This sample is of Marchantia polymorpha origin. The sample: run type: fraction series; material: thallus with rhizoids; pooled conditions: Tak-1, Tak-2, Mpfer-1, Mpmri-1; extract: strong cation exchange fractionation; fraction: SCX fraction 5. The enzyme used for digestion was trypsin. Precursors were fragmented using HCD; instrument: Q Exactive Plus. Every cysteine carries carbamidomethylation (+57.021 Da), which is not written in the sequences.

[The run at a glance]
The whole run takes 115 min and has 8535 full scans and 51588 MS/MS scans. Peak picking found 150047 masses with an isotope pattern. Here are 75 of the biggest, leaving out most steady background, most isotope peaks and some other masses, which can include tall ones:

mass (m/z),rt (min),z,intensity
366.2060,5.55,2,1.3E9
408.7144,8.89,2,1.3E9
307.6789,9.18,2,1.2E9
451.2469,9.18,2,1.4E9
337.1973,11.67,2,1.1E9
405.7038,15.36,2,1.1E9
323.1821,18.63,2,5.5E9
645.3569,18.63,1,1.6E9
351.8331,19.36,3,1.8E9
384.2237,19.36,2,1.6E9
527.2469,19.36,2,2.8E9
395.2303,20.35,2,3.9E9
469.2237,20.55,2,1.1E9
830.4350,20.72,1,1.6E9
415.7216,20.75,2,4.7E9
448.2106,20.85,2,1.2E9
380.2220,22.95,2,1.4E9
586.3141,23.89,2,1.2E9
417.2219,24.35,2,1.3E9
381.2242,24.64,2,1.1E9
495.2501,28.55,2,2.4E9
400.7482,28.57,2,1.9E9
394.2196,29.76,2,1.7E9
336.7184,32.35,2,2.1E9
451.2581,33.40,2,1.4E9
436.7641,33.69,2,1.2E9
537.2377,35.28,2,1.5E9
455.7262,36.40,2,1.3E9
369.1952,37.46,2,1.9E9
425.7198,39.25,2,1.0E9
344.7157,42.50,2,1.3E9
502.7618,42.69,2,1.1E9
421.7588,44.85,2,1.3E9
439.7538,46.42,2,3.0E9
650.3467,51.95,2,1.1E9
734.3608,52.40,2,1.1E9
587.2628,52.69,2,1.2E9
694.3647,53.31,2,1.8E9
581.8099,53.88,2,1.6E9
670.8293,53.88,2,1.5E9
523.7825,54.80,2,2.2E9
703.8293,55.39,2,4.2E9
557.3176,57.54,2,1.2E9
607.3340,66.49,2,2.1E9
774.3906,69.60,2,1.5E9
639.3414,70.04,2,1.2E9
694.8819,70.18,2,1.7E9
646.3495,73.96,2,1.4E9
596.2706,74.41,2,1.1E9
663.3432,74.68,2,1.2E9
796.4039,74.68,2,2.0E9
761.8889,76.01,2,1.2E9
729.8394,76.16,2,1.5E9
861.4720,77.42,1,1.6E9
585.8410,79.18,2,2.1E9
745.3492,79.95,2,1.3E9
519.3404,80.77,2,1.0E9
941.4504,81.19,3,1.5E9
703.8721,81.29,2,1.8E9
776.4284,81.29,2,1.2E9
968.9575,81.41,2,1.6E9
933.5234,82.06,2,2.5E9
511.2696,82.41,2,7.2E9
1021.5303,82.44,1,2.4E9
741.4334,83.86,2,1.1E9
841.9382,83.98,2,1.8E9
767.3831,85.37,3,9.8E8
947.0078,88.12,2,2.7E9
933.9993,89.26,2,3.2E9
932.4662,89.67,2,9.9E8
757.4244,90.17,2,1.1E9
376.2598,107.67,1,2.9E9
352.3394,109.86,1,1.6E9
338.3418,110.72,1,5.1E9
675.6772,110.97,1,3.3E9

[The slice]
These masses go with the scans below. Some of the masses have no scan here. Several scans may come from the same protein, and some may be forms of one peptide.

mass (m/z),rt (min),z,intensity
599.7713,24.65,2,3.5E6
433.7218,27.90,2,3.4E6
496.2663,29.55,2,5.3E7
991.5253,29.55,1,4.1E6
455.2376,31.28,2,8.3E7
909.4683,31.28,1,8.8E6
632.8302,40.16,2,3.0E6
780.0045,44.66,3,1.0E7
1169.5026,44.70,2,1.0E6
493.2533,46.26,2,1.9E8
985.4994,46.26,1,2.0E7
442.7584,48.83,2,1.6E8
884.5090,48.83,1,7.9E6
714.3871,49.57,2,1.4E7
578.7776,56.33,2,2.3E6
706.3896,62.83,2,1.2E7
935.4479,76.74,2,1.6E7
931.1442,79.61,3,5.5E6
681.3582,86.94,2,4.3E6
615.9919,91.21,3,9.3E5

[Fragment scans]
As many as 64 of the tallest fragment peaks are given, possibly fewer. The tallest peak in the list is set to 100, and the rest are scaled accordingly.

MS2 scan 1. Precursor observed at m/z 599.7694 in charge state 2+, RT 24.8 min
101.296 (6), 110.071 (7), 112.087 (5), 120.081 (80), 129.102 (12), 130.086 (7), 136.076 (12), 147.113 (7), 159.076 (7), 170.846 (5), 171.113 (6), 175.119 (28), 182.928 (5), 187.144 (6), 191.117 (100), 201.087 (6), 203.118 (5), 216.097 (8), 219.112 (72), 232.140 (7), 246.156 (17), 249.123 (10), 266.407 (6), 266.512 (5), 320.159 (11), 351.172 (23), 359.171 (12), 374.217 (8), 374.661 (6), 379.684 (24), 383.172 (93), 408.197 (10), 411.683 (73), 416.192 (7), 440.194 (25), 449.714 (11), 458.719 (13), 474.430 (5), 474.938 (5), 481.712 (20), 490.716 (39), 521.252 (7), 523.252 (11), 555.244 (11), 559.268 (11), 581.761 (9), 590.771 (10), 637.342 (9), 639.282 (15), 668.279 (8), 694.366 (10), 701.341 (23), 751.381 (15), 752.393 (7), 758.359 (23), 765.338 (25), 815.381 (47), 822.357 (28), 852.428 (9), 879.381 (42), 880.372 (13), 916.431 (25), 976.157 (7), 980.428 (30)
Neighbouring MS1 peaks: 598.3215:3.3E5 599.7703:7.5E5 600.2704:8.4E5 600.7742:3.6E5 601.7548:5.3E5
What it could be: {"AFTGGPM(+15.99)M(+15.99)QAR": "99%"}
Fragment matches:
- 191.12: a2
- 383.17: y6(2+)
- 120.08: F immonium
- 411.68: y7(2+)
- 219.11: b2
- 815.38: y8-CH4SO
- 879.38: y8
- 490.72: y9(2+)
- 980.43: y9
- 175.12: y1
- 822.36: y7
- 916.43: y9-CH4SO
- 765.34: y6
- 440.19: y8(2+)
- 379.68: y7-CH4SO(2+)
- 701.34: y6-CH4SO
- 758.36: y7-CH4SO
- 351.17: y6-CH4SO(2+)
- 481.71: y9-H2O(2+)
- 246.16: y2
- 458.72: y9-CH4SO(2+)
- 359.17: b4-H2O
- 555.24: y10-H2O(2+)
- 320.16: b3
- 408.20: y8-CH4SO(2+)
- 249.12: internal FT
- 374.22: y3
- 216.10: internal TGG
- 668.28: y5
- 521.25: y4
- 159.08: internal TG
- 416.19: b5-H2O
- 374.66: y6-NH3(2+)
- 112.09: R-NH3 immonium

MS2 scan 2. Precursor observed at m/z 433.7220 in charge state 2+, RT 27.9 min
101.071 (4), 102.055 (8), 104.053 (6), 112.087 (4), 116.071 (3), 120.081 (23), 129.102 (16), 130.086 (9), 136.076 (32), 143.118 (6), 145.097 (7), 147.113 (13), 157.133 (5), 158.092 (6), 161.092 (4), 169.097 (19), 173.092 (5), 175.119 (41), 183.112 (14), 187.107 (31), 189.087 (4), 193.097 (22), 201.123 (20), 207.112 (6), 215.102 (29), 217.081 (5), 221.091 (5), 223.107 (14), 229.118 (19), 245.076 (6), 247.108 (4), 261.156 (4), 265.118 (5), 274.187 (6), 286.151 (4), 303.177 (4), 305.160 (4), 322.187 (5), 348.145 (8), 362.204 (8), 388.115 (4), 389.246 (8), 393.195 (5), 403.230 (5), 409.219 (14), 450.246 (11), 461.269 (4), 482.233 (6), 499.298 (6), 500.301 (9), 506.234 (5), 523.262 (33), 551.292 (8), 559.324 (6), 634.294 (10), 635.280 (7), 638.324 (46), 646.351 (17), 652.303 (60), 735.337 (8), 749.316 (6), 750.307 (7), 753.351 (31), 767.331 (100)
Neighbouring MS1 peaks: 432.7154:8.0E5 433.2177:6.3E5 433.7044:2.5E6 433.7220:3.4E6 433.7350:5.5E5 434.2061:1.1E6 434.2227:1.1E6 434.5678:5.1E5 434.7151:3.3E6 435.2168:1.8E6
What it could be: {"LDSTFQR": "99%"}
Fragment matches:
- 638.32: y5
- 175.12: y1
- 753.35: y6
- 120.08: F immonium
- 201.12: a2
- 229.12: b2
- 450.25: y3
- 735.34: y6-H2O
- 551.29: y4
- 158.09: y1-NH3
- 303.18: y2
- 101.07: Q immonium
- 286.15: y2-NH3
- 112.09: R-NH3 immonium
Apparently also in the isolation window: VDENSFR, charge 2, m/z 433.70; its peaks: b2 215.10, y2 322.19, y3 409.22, y4 523.26, y5 652.30, y6 767.33

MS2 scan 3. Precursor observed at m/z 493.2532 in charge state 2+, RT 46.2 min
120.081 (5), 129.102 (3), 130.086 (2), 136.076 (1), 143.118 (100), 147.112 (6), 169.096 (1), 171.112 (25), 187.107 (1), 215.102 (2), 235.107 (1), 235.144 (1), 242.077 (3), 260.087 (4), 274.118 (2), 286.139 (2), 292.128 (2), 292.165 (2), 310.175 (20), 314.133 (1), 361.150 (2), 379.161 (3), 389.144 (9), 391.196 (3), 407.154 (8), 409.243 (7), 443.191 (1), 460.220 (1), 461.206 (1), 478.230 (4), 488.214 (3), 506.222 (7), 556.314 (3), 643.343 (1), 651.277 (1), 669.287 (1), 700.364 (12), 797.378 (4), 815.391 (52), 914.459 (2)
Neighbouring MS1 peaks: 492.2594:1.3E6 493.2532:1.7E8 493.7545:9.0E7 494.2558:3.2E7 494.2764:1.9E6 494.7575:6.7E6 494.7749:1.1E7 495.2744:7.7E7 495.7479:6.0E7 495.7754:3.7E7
What it could be: {"AVDGSFVYK": "99%"}
Fragment matches:
- 143.12: a2
- 815.39: y7
- 171.11: b2
- 310.18: y2
- 700.36: y6
- 407.15: internal DGSF
- 409.24: y3
- 147.11: y1
- 120.08: F immonium
- 260.09: internal DGS
- 797.38: y7-H2O
- 129.10: y1-H2O
- 242.08: internal DGS-H2O
- 556.31: y4
- 391.20: internal GSFV
- 292.13: internal GSF
- 215.10: internal VD
- 274.12: internal GSF-H2O
- 292.17: y2-H2O
- 914.46: y8
- 130.09: y1-NH3
- 286.14: b3
- 136.08: Y immonium
- 643.34: y5
- 187.11: internal VD-CO
- 235.11: internal SF

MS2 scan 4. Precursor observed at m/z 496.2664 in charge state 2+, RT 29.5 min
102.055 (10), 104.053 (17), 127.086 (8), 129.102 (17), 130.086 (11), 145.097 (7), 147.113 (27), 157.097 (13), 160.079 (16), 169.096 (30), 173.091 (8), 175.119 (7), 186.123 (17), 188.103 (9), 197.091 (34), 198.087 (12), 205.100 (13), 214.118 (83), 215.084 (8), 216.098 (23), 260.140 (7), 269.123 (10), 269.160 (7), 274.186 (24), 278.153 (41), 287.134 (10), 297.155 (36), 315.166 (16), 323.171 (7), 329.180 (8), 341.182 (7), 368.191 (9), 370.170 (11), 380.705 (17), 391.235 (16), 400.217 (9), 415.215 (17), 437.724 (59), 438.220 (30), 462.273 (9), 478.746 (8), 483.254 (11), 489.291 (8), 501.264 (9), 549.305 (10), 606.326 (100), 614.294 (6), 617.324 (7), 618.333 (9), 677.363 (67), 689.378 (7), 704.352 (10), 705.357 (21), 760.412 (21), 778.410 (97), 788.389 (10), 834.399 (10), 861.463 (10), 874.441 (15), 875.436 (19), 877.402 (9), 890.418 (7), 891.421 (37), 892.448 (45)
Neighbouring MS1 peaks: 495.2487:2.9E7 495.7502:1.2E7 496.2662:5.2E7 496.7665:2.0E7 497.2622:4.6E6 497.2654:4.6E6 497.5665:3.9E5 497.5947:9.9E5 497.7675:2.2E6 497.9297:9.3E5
What it could be: {"VNTAGSAIMK": "99%"}
Fragment matches:
- 606.33: y6
- 778.41: y8
- 214.12: b2
- 677.36: y7
- 437.72: y9-H2O(2+)
- 892.45: y9
- 278.15: y2
- 297.16: b3-H2O
- 197.09: b2-NH3
- 438.22: y9-NH3(2+)
- 147.11: y1
- 216.10: internal NT
- 129.10: y1-H2O
- 186.12: a2
- 380.71: y8-H2O(2+)
- 104.05: M immonium
- 315.17: b3
- 391.24: y3
- 874.44: y9-H2O
- 198.09: internal NT-H2O
- 130.09: y1-NH3
- 269.12: internal NTA-H2O
- 287.13: internal NTA
- 549.31: y5
- 368.19: b4-H2O
- 188.10: internal NT-CO
- 462.27: y4
- 173.09: internal TA
- 329.18: internal GSAI
- 145.10: internal TA-CO
- 260.14: y2-H2O

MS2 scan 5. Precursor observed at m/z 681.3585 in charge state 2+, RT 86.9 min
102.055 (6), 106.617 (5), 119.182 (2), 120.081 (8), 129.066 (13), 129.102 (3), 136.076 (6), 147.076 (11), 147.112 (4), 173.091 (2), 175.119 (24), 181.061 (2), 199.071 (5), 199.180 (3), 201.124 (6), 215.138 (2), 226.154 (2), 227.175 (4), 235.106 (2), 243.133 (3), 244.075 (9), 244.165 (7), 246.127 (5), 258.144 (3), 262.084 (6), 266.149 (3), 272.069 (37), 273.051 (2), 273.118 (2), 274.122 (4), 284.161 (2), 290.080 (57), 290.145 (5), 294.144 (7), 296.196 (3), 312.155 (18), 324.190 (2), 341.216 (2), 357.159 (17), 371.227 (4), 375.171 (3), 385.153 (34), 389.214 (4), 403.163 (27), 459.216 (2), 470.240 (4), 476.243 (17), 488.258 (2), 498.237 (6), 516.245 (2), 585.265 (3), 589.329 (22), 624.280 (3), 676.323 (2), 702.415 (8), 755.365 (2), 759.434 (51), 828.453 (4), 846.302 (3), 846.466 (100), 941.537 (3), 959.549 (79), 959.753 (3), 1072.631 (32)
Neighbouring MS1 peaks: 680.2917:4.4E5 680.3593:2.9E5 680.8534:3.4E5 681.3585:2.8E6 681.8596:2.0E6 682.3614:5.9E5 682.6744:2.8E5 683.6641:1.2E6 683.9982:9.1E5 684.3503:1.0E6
What it could be: {"ECILSGLLSVDR": "99%"}
Fragment matches:
- 846.47: y8
- 959.55: y9
- 290.08: b2
- 759.43: y7
- 272.07: b2-H2O
- 385.15: b3-H2O
- 1072.63: y10
- 403.16: b3
- 175.12: y1
- 589.33: y5
- 476.24: y4
- 702.42: y6
- 102.06: a1
- 498.24: b4-H2O
- 201.12: internal LS
- 262.08: a2
- 246.13: internal CI-CO
- 290.15: y2
- 828.45: y8-H2O
- 274.12: internal CI
- 389.21: y3
- 227.18: internal IL
- 371.23: internal ILSG
- 199.18: internal IL-CO
- 585.27: b5-H2O
- 941.54: y9-H2O
- 258.14: internal LSG
- 375.17: a3
- 273.12: y2-NH3
- 459.22: y4-NH3
- 516.25: b4

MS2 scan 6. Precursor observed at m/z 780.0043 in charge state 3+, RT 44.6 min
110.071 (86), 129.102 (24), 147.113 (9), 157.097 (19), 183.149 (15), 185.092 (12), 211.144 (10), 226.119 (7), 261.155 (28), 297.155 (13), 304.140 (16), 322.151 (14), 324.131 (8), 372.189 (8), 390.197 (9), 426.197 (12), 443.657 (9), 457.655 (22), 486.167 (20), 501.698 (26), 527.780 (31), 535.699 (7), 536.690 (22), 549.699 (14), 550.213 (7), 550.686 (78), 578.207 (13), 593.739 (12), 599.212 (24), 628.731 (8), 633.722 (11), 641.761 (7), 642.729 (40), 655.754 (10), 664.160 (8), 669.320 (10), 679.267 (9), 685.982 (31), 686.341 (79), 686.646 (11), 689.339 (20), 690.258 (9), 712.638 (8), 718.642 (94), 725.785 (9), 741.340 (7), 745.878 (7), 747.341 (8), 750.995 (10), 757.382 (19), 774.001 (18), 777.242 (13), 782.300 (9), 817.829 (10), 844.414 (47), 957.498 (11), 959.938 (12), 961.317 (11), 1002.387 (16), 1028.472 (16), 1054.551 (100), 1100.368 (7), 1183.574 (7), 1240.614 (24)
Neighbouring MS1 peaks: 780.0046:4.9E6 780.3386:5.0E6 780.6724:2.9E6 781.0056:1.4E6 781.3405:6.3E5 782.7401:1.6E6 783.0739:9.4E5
What it could be: {"SPHS(+79.97)DDELHGEPLSAPAQENK": "90%"}
Fragment matches:
- 1054.55: y10
- 718.64: y19(3+)
- 110.07: H immonium
- 686.34: y6
- 844.41: y8
- 642.73: b11(2+)
- 527.78: y10(2+)
- 261.16: y2
- 1240.61: y12
- 129.10: y1-H2O
- 689.34: y13(2+)
- 157.10: a2
- 757.38: y7
- 774.00: precursor-H2O(3+)
- 304.14: b3-H2O
- 1028.47: y19-H3PO4(2+)
- 183.15: internal PL-CO
- 322.15: b3
- 549.70: b9(2+)
- 297.16: internal PAQ
- 578.21: b10(2+)
- 185.09: b2
- 959.94: y18-H3PO4(2+)
- 593.74: b11-H3PO4(2+)
- 426.20: internal PAQE
- 957.50: y9
- 633.72: b11-H2O(2+)
- 817.83: b15-H2O(2+)
- 211.14: internal PL
- 751.00: y20(3+)
- 669.32: y6-NH3
- 147.11: y1
- 390.20: y3
- 324.13: internal HGE
- 372.19: y3-H2O
- 747.34: precursor-H3PO4(3+)
- 745.88: y14(2+)

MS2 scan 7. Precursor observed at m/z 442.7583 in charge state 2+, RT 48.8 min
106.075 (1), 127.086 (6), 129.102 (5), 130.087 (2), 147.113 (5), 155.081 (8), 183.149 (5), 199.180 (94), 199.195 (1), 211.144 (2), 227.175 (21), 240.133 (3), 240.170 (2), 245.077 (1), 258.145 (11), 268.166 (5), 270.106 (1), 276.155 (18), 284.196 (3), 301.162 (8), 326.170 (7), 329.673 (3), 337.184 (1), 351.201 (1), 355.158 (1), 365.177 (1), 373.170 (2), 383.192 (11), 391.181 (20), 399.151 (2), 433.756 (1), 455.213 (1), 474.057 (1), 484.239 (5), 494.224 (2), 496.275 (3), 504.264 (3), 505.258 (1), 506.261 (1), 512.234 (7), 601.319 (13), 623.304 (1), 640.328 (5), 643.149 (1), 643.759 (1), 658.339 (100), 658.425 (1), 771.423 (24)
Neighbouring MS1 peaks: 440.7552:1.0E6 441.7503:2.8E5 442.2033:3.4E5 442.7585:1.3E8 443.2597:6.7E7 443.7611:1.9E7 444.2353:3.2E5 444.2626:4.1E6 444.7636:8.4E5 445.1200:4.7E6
What it could be: {"LLGPIDEK": "99%"}
Fragment matches:
- 658.34: y6
- 199.18: a2
- 771.42: y7
- 227.18: b2
- 391.18: y3
- 276.16: y2
- 601.32: y5
- 258.15: y2-H2O
- 383.19: internal GPID
- 155.08: internal GP
- 301.16: y5(2+)
- 326.17: internal PID
- 127.09: internal GP-CO
- 268.17: internal LGP
- 183.15: internal PI-CO
- 129.10: y1-H2O
- 640.33: y6-H2O
- 147.11: y1
- 504.26: y4
- 284.20: b3
- 329.67: y6(2+)
- 373.17: y3-H2O
- 211.14: internal PI
- 130.09: y1-NH3
- 455.21: internal PIDE
- 245.08: internal DE
- 433.76: precursor-H2O(2+)

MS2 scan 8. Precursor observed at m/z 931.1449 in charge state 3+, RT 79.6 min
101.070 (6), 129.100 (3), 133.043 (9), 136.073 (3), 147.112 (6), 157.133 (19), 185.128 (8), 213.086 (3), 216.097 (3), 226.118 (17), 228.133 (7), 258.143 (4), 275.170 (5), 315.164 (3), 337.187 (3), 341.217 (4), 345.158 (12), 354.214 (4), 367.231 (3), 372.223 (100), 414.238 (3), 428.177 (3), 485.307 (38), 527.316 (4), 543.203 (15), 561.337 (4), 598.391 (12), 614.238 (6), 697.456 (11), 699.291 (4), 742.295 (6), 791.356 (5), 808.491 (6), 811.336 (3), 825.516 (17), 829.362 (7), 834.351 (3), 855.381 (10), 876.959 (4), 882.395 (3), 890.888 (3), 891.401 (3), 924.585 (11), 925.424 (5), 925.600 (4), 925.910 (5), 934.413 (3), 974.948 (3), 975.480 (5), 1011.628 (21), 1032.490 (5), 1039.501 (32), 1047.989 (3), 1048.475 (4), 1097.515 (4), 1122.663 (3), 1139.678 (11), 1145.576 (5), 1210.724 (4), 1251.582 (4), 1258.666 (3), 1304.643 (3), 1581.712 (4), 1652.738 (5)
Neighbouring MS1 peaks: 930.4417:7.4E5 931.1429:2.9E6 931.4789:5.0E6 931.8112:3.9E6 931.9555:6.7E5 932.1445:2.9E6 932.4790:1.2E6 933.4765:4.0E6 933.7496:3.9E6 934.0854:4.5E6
What it could be: {"AICIM(+15.99)SHPIPDTNDAQSVQVILPQK": "99%"}
Fragment matches:
- 372.22: y3
- 485.31: y4
- 1039.50: b9
- 1011.63: y9
- 157.13: a2
- 825.52: y7
- 226.12: internal PQ
- 543.20: internal PDTND
- 598.39: y5
- 345.16: b3
- 697.46: y6
- 924.59: y8
- 1139.68: y10
- 133.04: C(cam) immonium
- 185.13: b2
- 829.36: b7
- 228.13: internal VQ
- 808.49: y7-NH3
- 147.11: y1
- 101.07: Q immonium
- 614.24: internal PDTNDA
- 791.36: b14(2+)
- 275.17: y2
- 925.91: b17-NH3(2+)
- 1652.74: b15
- 1251.58: b11
- 1210.72: y11
- 341.22: internal QVI
- 258.14: y2-NH3
- 1097.52: b20(2+)
- 876.96: y16(2+)
- 561.34: y10-H2O(2+)
- 354.21: y3-H2O
- 1581.71: b14
- 315.16: internal QSV
- 934.41: b17(2+)
- 1047.99: b19(2+)
- 213.09: internal PD
- 216.10: internal TN
- 974.95: b18-H2O(2+)
- 428.18: internal PDTN
- 882.40: b16-NH3(2+)

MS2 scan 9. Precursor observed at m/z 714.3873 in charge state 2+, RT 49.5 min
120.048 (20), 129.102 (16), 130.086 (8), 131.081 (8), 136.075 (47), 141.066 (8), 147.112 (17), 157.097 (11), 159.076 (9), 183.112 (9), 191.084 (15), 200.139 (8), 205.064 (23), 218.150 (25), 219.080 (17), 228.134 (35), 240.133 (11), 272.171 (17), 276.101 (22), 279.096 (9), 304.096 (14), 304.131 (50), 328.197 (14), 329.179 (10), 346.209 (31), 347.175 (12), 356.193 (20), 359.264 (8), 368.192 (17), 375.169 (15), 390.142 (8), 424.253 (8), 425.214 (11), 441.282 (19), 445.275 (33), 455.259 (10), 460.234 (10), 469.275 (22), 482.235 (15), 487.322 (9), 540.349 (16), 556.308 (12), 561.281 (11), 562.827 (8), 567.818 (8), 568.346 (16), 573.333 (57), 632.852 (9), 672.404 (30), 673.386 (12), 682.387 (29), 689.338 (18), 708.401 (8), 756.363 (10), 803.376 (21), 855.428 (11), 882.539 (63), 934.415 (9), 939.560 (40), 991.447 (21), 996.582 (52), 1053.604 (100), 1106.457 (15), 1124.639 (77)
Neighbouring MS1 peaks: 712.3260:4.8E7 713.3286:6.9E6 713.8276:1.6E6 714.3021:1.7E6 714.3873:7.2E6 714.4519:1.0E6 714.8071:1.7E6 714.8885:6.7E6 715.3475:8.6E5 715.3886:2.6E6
What it could be: {"VGM(+15.99)AGGGPLVQVQAK": "99%"}
Fragment matches:
- 1053.60: y11
- 1124.64: y12
- 882.54: y8
- 573.33: y5
- 996.58: y10
- 304.13: b3
- 939.56: y9
- 228.13: internal VQ
- 445.28: y4
- 346.21: y3
- 672.40: y6
- 682.39: precursor-CH4SO(2+)
- 218.15: y2
- 205.06: internal GM(+15.99)
- 276.10: internal GM(+15.99)A
- 356.19: internal QVQ
- 368.19: b5-CH4SO
- 219.08: internal M(+15.99)A
- 147.11: y1
- 129.10: a2
- 482.24: b7-CH4SO
- 191.08: internal M(+15.99)A-CO
- 375.17: b4
- 328.20: y3-H2O
- 347.18: a4
- 556.31: y5-NH3
- 240.13: b3-CH4SO
- 157.10: b2
- 425.21: b6-CH4SO
- 329.18: y3-NH3
- 756.36: b9
- 455.26: internal VQVQ
- 130.09: y1-NH3
- 200.14: y2-H2O
- 562.83: y12(2+)

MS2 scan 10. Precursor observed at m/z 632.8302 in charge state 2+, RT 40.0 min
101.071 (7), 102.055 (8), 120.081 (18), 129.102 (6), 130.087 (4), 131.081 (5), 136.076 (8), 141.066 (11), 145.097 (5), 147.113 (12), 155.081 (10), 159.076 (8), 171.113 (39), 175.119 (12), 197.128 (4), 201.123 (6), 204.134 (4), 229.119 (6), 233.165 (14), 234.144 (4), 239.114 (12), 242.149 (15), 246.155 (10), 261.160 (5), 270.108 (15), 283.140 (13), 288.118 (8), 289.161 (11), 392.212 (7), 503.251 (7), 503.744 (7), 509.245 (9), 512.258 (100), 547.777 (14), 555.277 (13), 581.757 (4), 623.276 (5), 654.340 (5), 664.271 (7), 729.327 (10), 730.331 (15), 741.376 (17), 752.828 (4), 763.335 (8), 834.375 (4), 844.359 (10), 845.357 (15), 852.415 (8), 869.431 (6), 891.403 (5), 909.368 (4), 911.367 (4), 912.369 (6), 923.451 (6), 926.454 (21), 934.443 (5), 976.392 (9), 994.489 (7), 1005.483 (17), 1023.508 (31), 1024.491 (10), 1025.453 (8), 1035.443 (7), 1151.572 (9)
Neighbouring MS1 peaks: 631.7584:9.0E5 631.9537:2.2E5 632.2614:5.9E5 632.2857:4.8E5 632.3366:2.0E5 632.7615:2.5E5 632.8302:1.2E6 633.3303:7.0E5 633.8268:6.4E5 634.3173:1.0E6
What it could be: {"IGAPGQSVYSASK": "99%"}
Fragment matches:
- 512.26: y10(2+)
- 171.11: b2
- 1023.51: y10
- 926.45: y9
- 741.38: y7
- 242.15: b3
- 547.78: y11(2+)
- 555.28: y5
- 283.14: internal PGQ
- 147.11: y1
- 155.08: internal PG
- 1151.57: y12
- 136.08: Y immonium
- 852.42: y8-NH3
- 101.07: Q immonium
- 392.21: y4
- 503.25: y10-H2O(2+)
- 503.74: y10-NH3(2+)
- 129.10: y1-H2O
- 869.43: y8
- 654.34: y6
- 234.14: y2
- 130.09: y1-NH3
Apparently also in the isolation window: GTEMDGYGYNR, charge 2, m/z 631.76; its peaks: b2 159.08, y1 175.12, b3 288.12, y2 289.16, y4 509.25, y6 729.33, y7 844.36

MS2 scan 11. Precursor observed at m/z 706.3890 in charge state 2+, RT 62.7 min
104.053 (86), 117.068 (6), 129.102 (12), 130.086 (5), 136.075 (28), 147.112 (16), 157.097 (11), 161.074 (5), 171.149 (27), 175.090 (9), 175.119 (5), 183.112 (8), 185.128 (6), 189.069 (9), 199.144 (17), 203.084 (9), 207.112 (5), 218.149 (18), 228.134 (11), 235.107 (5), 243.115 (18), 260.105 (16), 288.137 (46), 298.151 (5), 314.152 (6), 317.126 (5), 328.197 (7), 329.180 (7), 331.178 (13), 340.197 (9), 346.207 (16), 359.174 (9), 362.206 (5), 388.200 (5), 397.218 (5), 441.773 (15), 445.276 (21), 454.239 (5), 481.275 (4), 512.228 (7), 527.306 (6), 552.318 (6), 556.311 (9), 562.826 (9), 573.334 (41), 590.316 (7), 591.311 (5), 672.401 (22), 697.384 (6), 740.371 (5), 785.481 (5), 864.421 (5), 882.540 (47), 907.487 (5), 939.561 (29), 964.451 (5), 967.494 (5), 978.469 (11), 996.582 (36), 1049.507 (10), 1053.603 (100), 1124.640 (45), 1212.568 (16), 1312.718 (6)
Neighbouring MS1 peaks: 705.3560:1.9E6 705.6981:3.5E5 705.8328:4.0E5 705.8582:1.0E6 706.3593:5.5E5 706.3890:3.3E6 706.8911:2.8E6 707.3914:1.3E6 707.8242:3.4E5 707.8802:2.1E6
Relative to scan 9, this peptide measures about 16.00 Da lighter. Recurring here: that scan's y5, y6, y8, y9, y10, y11, y12 and y12(2+). Shifted by that mass: that scan's b3 to 288.14, b4 to 359.17, b9 to 740.37.
What it could be: {"VGMAGGGPLVQVQAK": "99%"}
Fragment matches:
- 1053.60: y11
- 104.05: M immonium
- 882.54: y8
- 288.14: b3
- 1124.64: y12
- 573.33: y5
- 996.58: y10
- 939.56: y9
- 672.40: y6
- 445.28: y4
- 218.15: y2
- 260.11: internal GMA
- 346.21: y3
- 147.11: y1
- 441.77: y8(2+)
- 331.18: a4
- 129.10: a2
- 157.10: b2
- 228.13: internal VQ
- 556.31: y5-NH3
- 203.08: internal MA
- 175.09: internal MA-CO
- 562.83: y12(2+)
- 189.07: internal GM
- 359.17: b4
- 512.23: b7-H2O
- 329.18: y3-NH3
- 328.20: y3-H2O
- 697.38: precursor-H2O(2+)
- 527.31: y11(2+)
- 317.13: internal GMAG
- 785.48: y7
- 130.09: y1-NH3
- 161.07: internal GM-CO
- 740.37: b9
- 967.49: b11

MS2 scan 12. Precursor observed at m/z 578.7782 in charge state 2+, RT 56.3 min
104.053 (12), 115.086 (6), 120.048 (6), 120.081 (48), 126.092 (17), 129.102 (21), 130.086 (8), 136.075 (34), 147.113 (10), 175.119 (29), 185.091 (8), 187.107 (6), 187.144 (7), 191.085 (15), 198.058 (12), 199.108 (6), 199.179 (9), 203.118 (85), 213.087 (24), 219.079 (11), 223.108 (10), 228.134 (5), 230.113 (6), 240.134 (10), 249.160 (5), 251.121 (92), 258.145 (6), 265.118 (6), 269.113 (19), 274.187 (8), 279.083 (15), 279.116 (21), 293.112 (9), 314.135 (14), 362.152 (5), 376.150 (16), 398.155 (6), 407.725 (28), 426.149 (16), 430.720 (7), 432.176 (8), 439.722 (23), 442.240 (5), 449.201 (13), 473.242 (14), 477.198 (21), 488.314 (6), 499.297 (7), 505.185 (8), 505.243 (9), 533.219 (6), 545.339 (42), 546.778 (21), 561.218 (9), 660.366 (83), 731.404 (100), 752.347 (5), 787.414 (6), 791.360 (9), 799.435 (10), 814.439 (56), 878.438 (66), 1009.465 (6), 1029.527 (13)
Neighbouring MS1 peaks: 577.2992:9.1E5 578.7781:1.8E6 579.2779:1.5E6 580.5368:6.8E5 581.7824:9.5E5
What it could be: {"FMM(+15.99)AN(+0.98)GTLVR": "99%"}
Fragment matches:
- 731.40: y7
- 251.12: a2
- 660.37: y6
- 878.44: y8
- 814.44: y8-CH4SO
- 120.08: F immonium
- 545.34: y5
- 175.12: y1
- 407.73: y8-CH4SO(2+)
- 439.72: y8(2+)
- 279.12: b2
- 546.78: precursor-CH4SO(2+)
- 426.15: b3
- 191.09: internal M(+15.99)A-CO
- 279.08: internal MM(+15.99)
- 473.24: y9-CH4SO(2+)
- 104.05: M immonium
- 219.08: internal M(+15.99)A
- 505.24: y9(2+)
- 274.19: y2
- 430.72: y8-H2O(2+)
- 488.31: y4
- 398.16: a3
- 362.15: b3-CH4SO

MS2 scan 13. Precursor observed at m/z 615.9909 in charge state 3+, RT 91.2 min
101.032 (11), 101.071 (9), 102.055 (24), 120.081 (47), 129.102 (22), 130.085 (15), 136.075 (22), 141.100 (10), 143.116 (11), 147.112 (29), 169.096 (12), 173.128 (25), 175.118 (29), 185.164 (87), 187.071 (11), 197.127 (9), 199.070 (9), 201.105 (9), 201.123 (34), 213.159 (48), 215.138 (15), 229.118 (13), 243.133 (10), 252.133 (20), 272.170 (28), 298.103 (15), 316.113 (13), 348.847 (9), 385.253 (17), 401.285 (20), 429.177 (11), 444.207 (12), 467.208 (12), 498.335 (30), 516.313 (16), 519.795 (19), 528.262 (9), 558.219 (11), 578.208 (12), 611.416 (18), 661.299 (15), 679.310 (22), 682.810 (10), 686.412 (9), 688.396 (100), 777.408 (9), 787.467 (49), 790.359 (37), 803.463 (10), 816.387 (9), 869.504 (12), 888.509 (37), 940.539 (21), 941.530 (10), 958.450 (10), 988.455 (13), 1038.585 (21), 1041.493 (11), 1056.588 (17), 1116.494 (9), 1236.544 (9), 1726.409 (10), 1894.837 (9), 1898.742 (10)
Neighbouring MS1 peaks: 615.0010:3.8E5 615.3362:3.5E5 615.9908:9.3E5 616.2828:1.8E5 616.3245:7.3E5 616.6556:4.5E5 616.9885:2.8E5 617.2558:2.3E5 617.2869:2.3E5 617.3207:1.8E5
What it could be: {"LVEGEFDPATVATDIIR": "99%"}
Fragment matches:
- 688.40: y6
- 185.16: a2
- 787.47: y7
- 213.16: b2
- 120.08: F immonium
- 790.36: b7
- 888.51: y8
- 201.12: internal TV
- 175.12: y1
- 173.13: internal TV-CO
- 102.06: E immonium
- 1038.59: y10-H2O
- 401.29: y3
- 519.80: y10-H2O(2+)
- 1056.59: y10
- 516.31: y4
- 298.10: internal EGE-H2O
- 229.12: internal VE
- 316.11: internal EGE
- 169.10: internal PA
- 1041.49: b10-H2O
- 187.07: internal EG
- 958.45: b9
- 941.53: y9-H2O
- 141.10: internal PA-CO
- 528.26: b5

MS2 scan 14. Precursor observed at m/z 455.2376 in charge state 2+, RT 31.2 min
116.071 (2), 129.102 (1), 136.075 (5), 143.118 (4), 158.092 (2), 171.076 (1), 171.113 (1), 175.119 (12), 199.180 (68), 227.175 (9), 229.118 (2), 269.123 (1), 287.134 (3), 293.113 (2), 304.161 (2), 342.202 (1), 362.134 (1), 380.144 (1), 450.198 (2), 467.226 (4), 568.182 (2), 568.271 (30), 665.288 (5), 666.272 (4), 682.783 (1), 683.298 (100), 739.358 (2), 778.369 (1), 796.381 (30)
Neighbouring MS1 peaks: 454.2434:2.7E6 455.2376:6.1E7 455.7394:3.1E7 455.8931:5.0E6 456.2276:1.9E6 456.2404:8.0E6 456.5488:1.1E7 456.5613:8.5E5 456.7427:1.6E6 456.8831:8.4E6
What it could be: {"IIDTYER": "99%"}
Fragment matches:
- 683.30: y5
- 199.18: a2
- 796.38: y6
- 568.27: y4
- 175.12: y1
- 227.18: b2
- 665.29: y5-H2O
- 136.08: Y immonium
- 467.23: y3
- 666.27: y5-NH3
- 287.13: y2-NH3
- 304.16: y2
- 450.20: y3-NH3
- 158.09: y1-NH3
- 229.12: internal ID
- 293.11: internal YE
- 362.13: internal DTY-H2O
- 778.37: y6-H2O
- 342.20: b3
- 380.14: internal DTY

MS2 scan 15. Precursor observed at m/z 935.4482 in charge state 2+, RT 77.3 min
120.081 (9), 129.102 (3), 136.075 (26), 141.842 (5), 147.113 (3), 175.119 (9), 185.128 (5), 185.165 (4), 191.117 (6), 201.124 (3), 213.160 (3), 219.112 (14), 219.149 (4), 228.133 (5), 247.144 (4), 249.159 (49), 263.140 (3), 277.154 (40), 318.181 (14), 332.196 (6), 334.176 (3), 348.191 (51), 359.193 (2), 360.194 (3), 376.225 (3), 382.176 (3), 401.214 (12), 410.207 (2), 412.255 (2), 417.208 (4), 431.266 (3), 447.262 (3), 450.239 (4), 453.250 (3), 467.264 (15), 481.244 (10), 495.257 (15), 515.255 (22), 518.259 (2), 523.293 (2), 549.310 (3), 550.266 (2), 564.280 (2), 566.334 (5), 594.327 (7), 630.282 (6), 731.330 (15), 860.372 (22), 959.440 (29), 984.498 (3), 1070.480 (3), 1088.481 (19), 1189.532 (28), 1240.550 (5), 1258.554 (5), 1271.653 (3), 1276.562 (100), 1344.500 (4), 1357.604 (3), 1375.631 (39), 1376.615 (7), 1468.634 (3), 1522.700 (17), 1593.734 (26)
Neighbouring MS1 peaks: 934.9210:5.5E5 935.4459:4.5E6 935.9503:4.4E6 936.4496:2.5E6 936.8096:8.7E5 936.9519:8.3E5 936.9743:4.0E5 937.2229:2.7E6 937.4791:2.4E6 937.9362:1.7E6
What it could be: {"YIAFVSTEVETDNPER": "99%"}
Fragment matches:
- 1276.56: y11
- 348.19: b3
- 249.16: a2
- 277.15: b2
- 1375.63: y12
- 959.44: y8
- 1189.53: y10
- 1593.73: y14
- 136.08: Y immonium
- 515.26: y4
- 860.37: y7
- 1088.48: y9
- 1522.70: y13
- 731.33: y6
- 495.26: b4
- 467.26: a4
- 219.11: internal AF
- 318.18: internal AFV
- 401.21: y3
- 175.12: y1
- 120.08: F immonium
- 594.33: b5
- 332.20: internal IAF
- 191.12: internal AF-CO
- 630.28: y5
- 1258.55: y11-H2O
- 566.33: a5
- 185.13: internal IA
- 219.15: internal FV-CO
- 247.14: internal FV
- 1070.48: y9-H2O
- 334.18: internal FVS
- 431.27: internal IAFV

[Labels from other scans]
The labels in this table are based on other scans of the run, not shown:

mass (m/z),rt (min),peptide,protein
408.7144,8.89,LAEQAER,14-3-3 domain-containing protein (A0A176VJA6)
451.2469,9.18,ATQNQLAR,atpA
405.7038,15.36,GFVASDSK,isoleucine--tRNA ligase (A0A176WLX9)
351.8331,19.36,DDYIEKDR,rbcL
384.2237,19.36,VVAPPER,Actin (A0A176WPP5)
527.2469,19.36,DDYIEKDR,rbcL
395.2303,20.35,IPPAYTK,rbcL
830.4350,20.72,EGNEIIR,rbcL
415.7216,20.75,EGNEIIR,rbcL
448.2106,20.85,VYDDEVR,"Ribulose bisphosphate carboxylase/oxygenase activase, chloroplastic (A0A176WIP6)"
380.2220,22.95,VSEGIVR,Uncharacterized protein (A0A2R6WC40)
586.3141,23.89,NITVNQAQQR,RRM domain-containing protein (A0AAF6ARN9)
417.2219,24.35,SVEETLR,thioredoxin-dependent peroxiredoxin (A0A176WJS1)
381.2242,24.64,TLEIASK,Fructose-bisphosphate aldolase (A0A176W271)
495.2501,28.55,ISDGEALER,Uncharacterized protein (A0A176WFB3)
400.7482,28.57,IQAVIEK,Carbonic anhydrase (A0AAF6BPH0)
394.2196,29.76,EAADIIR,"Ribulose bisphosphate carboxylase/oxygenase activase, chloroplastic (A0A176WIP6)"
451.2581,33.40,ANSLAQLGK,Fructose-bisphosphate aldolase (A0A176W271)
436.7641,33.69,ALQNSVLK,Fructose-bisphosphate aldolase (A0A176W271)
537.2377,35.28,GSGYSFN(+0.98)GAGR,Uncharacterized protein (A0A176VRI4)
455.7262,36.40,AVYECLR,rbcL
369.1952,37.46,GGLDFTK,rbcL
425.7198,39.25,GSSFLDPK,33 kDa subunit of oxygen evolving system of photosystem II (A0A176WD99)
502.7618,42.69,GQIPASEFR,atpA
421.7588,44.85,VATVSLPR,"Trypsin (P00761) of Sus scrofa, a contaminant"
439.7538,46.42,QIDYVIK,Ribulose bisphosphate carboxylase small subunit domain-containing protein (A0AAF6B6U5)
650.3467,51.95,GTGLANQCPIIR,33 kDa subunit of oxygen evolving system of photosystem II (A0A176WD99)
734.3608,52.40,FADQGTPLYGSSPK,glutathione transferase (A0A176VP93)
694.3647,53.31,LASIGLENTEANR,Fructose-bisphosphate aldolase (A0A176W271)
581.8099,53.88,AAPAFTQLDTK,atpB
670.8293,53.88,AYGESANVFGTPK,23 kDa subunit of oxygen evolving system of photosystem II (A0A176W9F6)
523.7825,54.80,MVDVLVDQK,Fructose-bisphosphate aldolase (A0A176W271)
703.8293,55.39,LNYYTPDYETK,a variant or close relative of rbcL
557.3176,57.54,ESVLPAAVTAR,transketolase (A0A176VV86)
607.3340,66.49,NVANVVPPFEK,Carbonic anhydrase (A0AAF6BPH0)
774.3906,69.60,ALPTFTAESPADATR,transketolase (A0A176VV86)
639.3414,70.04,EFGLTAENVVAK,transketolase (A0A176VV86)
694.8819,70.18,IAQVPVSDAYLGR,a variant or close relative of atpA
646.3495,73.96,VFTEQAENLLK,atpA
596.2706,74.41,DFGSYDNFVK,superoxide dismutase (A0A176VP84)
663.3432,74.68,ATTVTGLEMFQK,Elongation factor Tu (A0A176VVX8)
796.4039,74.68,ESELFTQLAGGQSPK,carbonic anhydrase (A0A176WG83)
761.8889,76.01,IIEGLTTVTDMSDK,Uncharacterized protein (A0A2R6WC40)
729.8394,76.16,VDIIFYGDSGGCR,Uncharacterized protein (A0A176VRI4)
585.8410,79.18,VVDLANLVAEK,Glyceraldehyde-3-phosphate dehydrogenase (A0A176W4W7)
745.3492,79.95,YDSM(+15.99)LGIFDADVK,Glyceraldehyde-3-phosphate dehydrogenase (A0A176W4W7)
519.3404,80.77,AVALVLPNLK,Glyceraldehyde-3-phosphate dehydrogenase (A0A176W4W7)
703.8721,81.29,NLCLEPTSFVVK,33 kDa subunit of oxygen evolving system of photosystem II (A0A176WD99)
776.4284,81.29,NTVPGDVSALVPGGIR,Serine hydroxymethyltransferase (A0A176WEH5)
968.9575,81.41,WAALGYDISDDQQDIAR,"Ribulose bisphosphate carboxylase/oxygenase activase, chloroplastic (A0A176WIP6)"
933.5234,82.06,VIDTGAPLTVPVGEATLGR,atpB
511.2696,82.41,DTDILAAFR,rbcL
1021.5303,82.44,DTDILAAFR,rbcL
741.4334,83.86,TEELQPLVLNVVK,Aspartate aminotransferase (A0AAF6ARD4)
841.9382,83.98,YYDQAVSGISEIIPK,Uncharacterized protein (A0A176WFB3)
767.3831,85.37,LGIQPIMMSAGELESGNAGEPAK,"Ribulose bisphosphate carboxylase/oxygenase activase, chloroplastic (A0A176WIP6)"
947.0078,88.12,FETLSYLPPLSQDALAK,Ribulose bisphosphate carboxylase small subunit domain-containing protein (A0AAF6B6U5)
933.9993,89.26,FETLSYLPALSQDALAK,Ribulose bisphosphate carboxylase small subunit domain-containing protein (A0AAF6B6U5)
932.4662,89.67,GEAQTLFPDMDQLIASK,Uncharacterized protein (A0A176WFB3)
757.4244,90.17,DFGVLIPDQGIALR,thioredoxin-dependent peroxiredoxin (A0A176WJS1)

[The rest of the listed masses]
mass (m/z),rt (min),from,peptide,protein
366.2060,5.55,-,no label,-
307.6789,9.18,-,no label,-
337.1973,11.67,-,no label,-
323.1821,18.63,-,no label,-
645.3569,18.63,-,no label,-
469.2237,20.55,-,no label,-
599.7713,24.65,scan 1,AFTGGPM(+15.99)M(+15.99)QAR,SAM domain-containing protein (A0A176W5G7)
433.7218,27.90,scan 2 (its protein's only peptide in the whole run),LDSTFQR,Small-subunit processome Utp21 domain-containing protein (A0AAF6B0I2) (rests on one peptide)
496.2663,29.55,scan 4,VNTAGSAIMK,RRM domain-containing protein (A0AAF6AYR1)
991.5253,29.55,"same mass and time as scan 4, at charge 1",VNTAGSAIMK,RRM domain-containing protein (A0AAF6AYR1)
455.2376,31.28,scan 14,IIDTYER,Guanosine nucleotide diphosphate dissociation inhibitor (A0A176VYM0)
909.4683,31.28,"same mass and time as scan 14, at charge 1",IIDTYER,Guanosine nucleotide diphosphate dissociation inhibitor (A0A176VYM0)
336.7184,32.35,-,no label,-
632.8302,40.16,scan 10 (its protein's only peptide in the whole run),IGAPGQSVYSASK,Uncharacterized protein (A0A176W366) (rests on one peptide)
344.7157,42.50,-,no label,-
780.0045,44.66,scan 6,SPHS(+79.97)DDELHGEPLSAPAQENK,RRM domain-containing protein (A0AAF6AYR1)
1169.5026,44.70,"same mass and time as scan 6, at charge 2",SPHS(+79.97)DDELHGEPLSAPAQENK,RRM domain-containing protein (A0AAF6AYR1)
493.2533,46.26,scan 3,AVDGSFVYK,Guanosine nucleotide diphosphate dissociation inhibitor (A0A176VYM0)
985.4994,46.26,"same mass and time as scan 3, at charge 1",AVDGSFVYK,Guanosine nucleotide diphosphate dissociation inhibitor (A0A176VYM0)
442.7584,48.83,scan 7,LLGPIDEK,Guanosine nucleotide diphosphate dissociation inhibitor (A0A176VYM0)
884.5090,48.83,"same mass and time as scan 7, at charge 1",LLGPIDEK,Guanosine nucleotide diphosphate dissociation inhibitor (A0A176VYM0)
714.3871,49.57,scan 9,VGM(+15.99)AGGGPLVQVQAK,SAM domain-containing protein (A0A176W5G7)
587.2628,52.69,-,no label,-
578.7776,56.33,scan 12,FMM(+15.99)AN(+0.98)GTLVR,Guanosine nucleotide diphosphate dissociation inhibitor (A0A176VYM0)
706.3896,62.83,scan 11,VGMAGGGPLVQVQAK,SAM domain-containing protein (A0A176W5G7)
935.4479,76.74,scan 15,YIAFVSTEVETDNPER,Guanosine nucleotide diphosphate dissociation inhibitor (A0A176VYM0)
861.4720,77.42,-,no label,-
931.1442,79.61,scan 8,AICIM(+15.99)SHPIPDTNDAQSVQVILPQK,Guanosine nucleotide diphosphate dissociation inhibitor (A0A176VYM0)
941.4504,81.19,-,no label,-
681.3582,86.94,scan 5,ECILSGLLSVDR,Guanosine nucleotide diphosphate dissociation inhibitor (A0A176VYM0)
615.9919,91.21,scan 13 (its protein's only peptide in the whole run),LVEGEFDPATVATDIIR,Protein kinase domain-containing protein (A0A176VYG1) (rests on one peptide)
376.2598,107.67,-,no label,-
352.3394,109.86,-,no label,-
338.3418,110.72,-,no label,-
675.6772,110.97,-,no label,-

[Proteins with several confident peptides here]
- Scans 1, 9 and 11: 2 peptides of SAM domain-containing protein (AXG93_223s1130, A0A176W5G7). These scans cover residues 9-23 and 93-103 of its 278 residues.
- Scans 3, 5, 7, 8, 12, 14 and 15: 7 peptides of Guanosine nucleotide diphosphate dissociation inhibitor (AXG93_4620s1770, A0A176VYM0). These scans cover residues 16-27, 79-88, 103-111, 301-325, 350-365 and 373-387 of its 444 residues.
- Scans 4 and 6: 2 peptides of RRM domain-containing protein (Mp_3g08610, A0AAF6AYR1). These scans cover residues 84-104 and 192-201 of its 310 residues.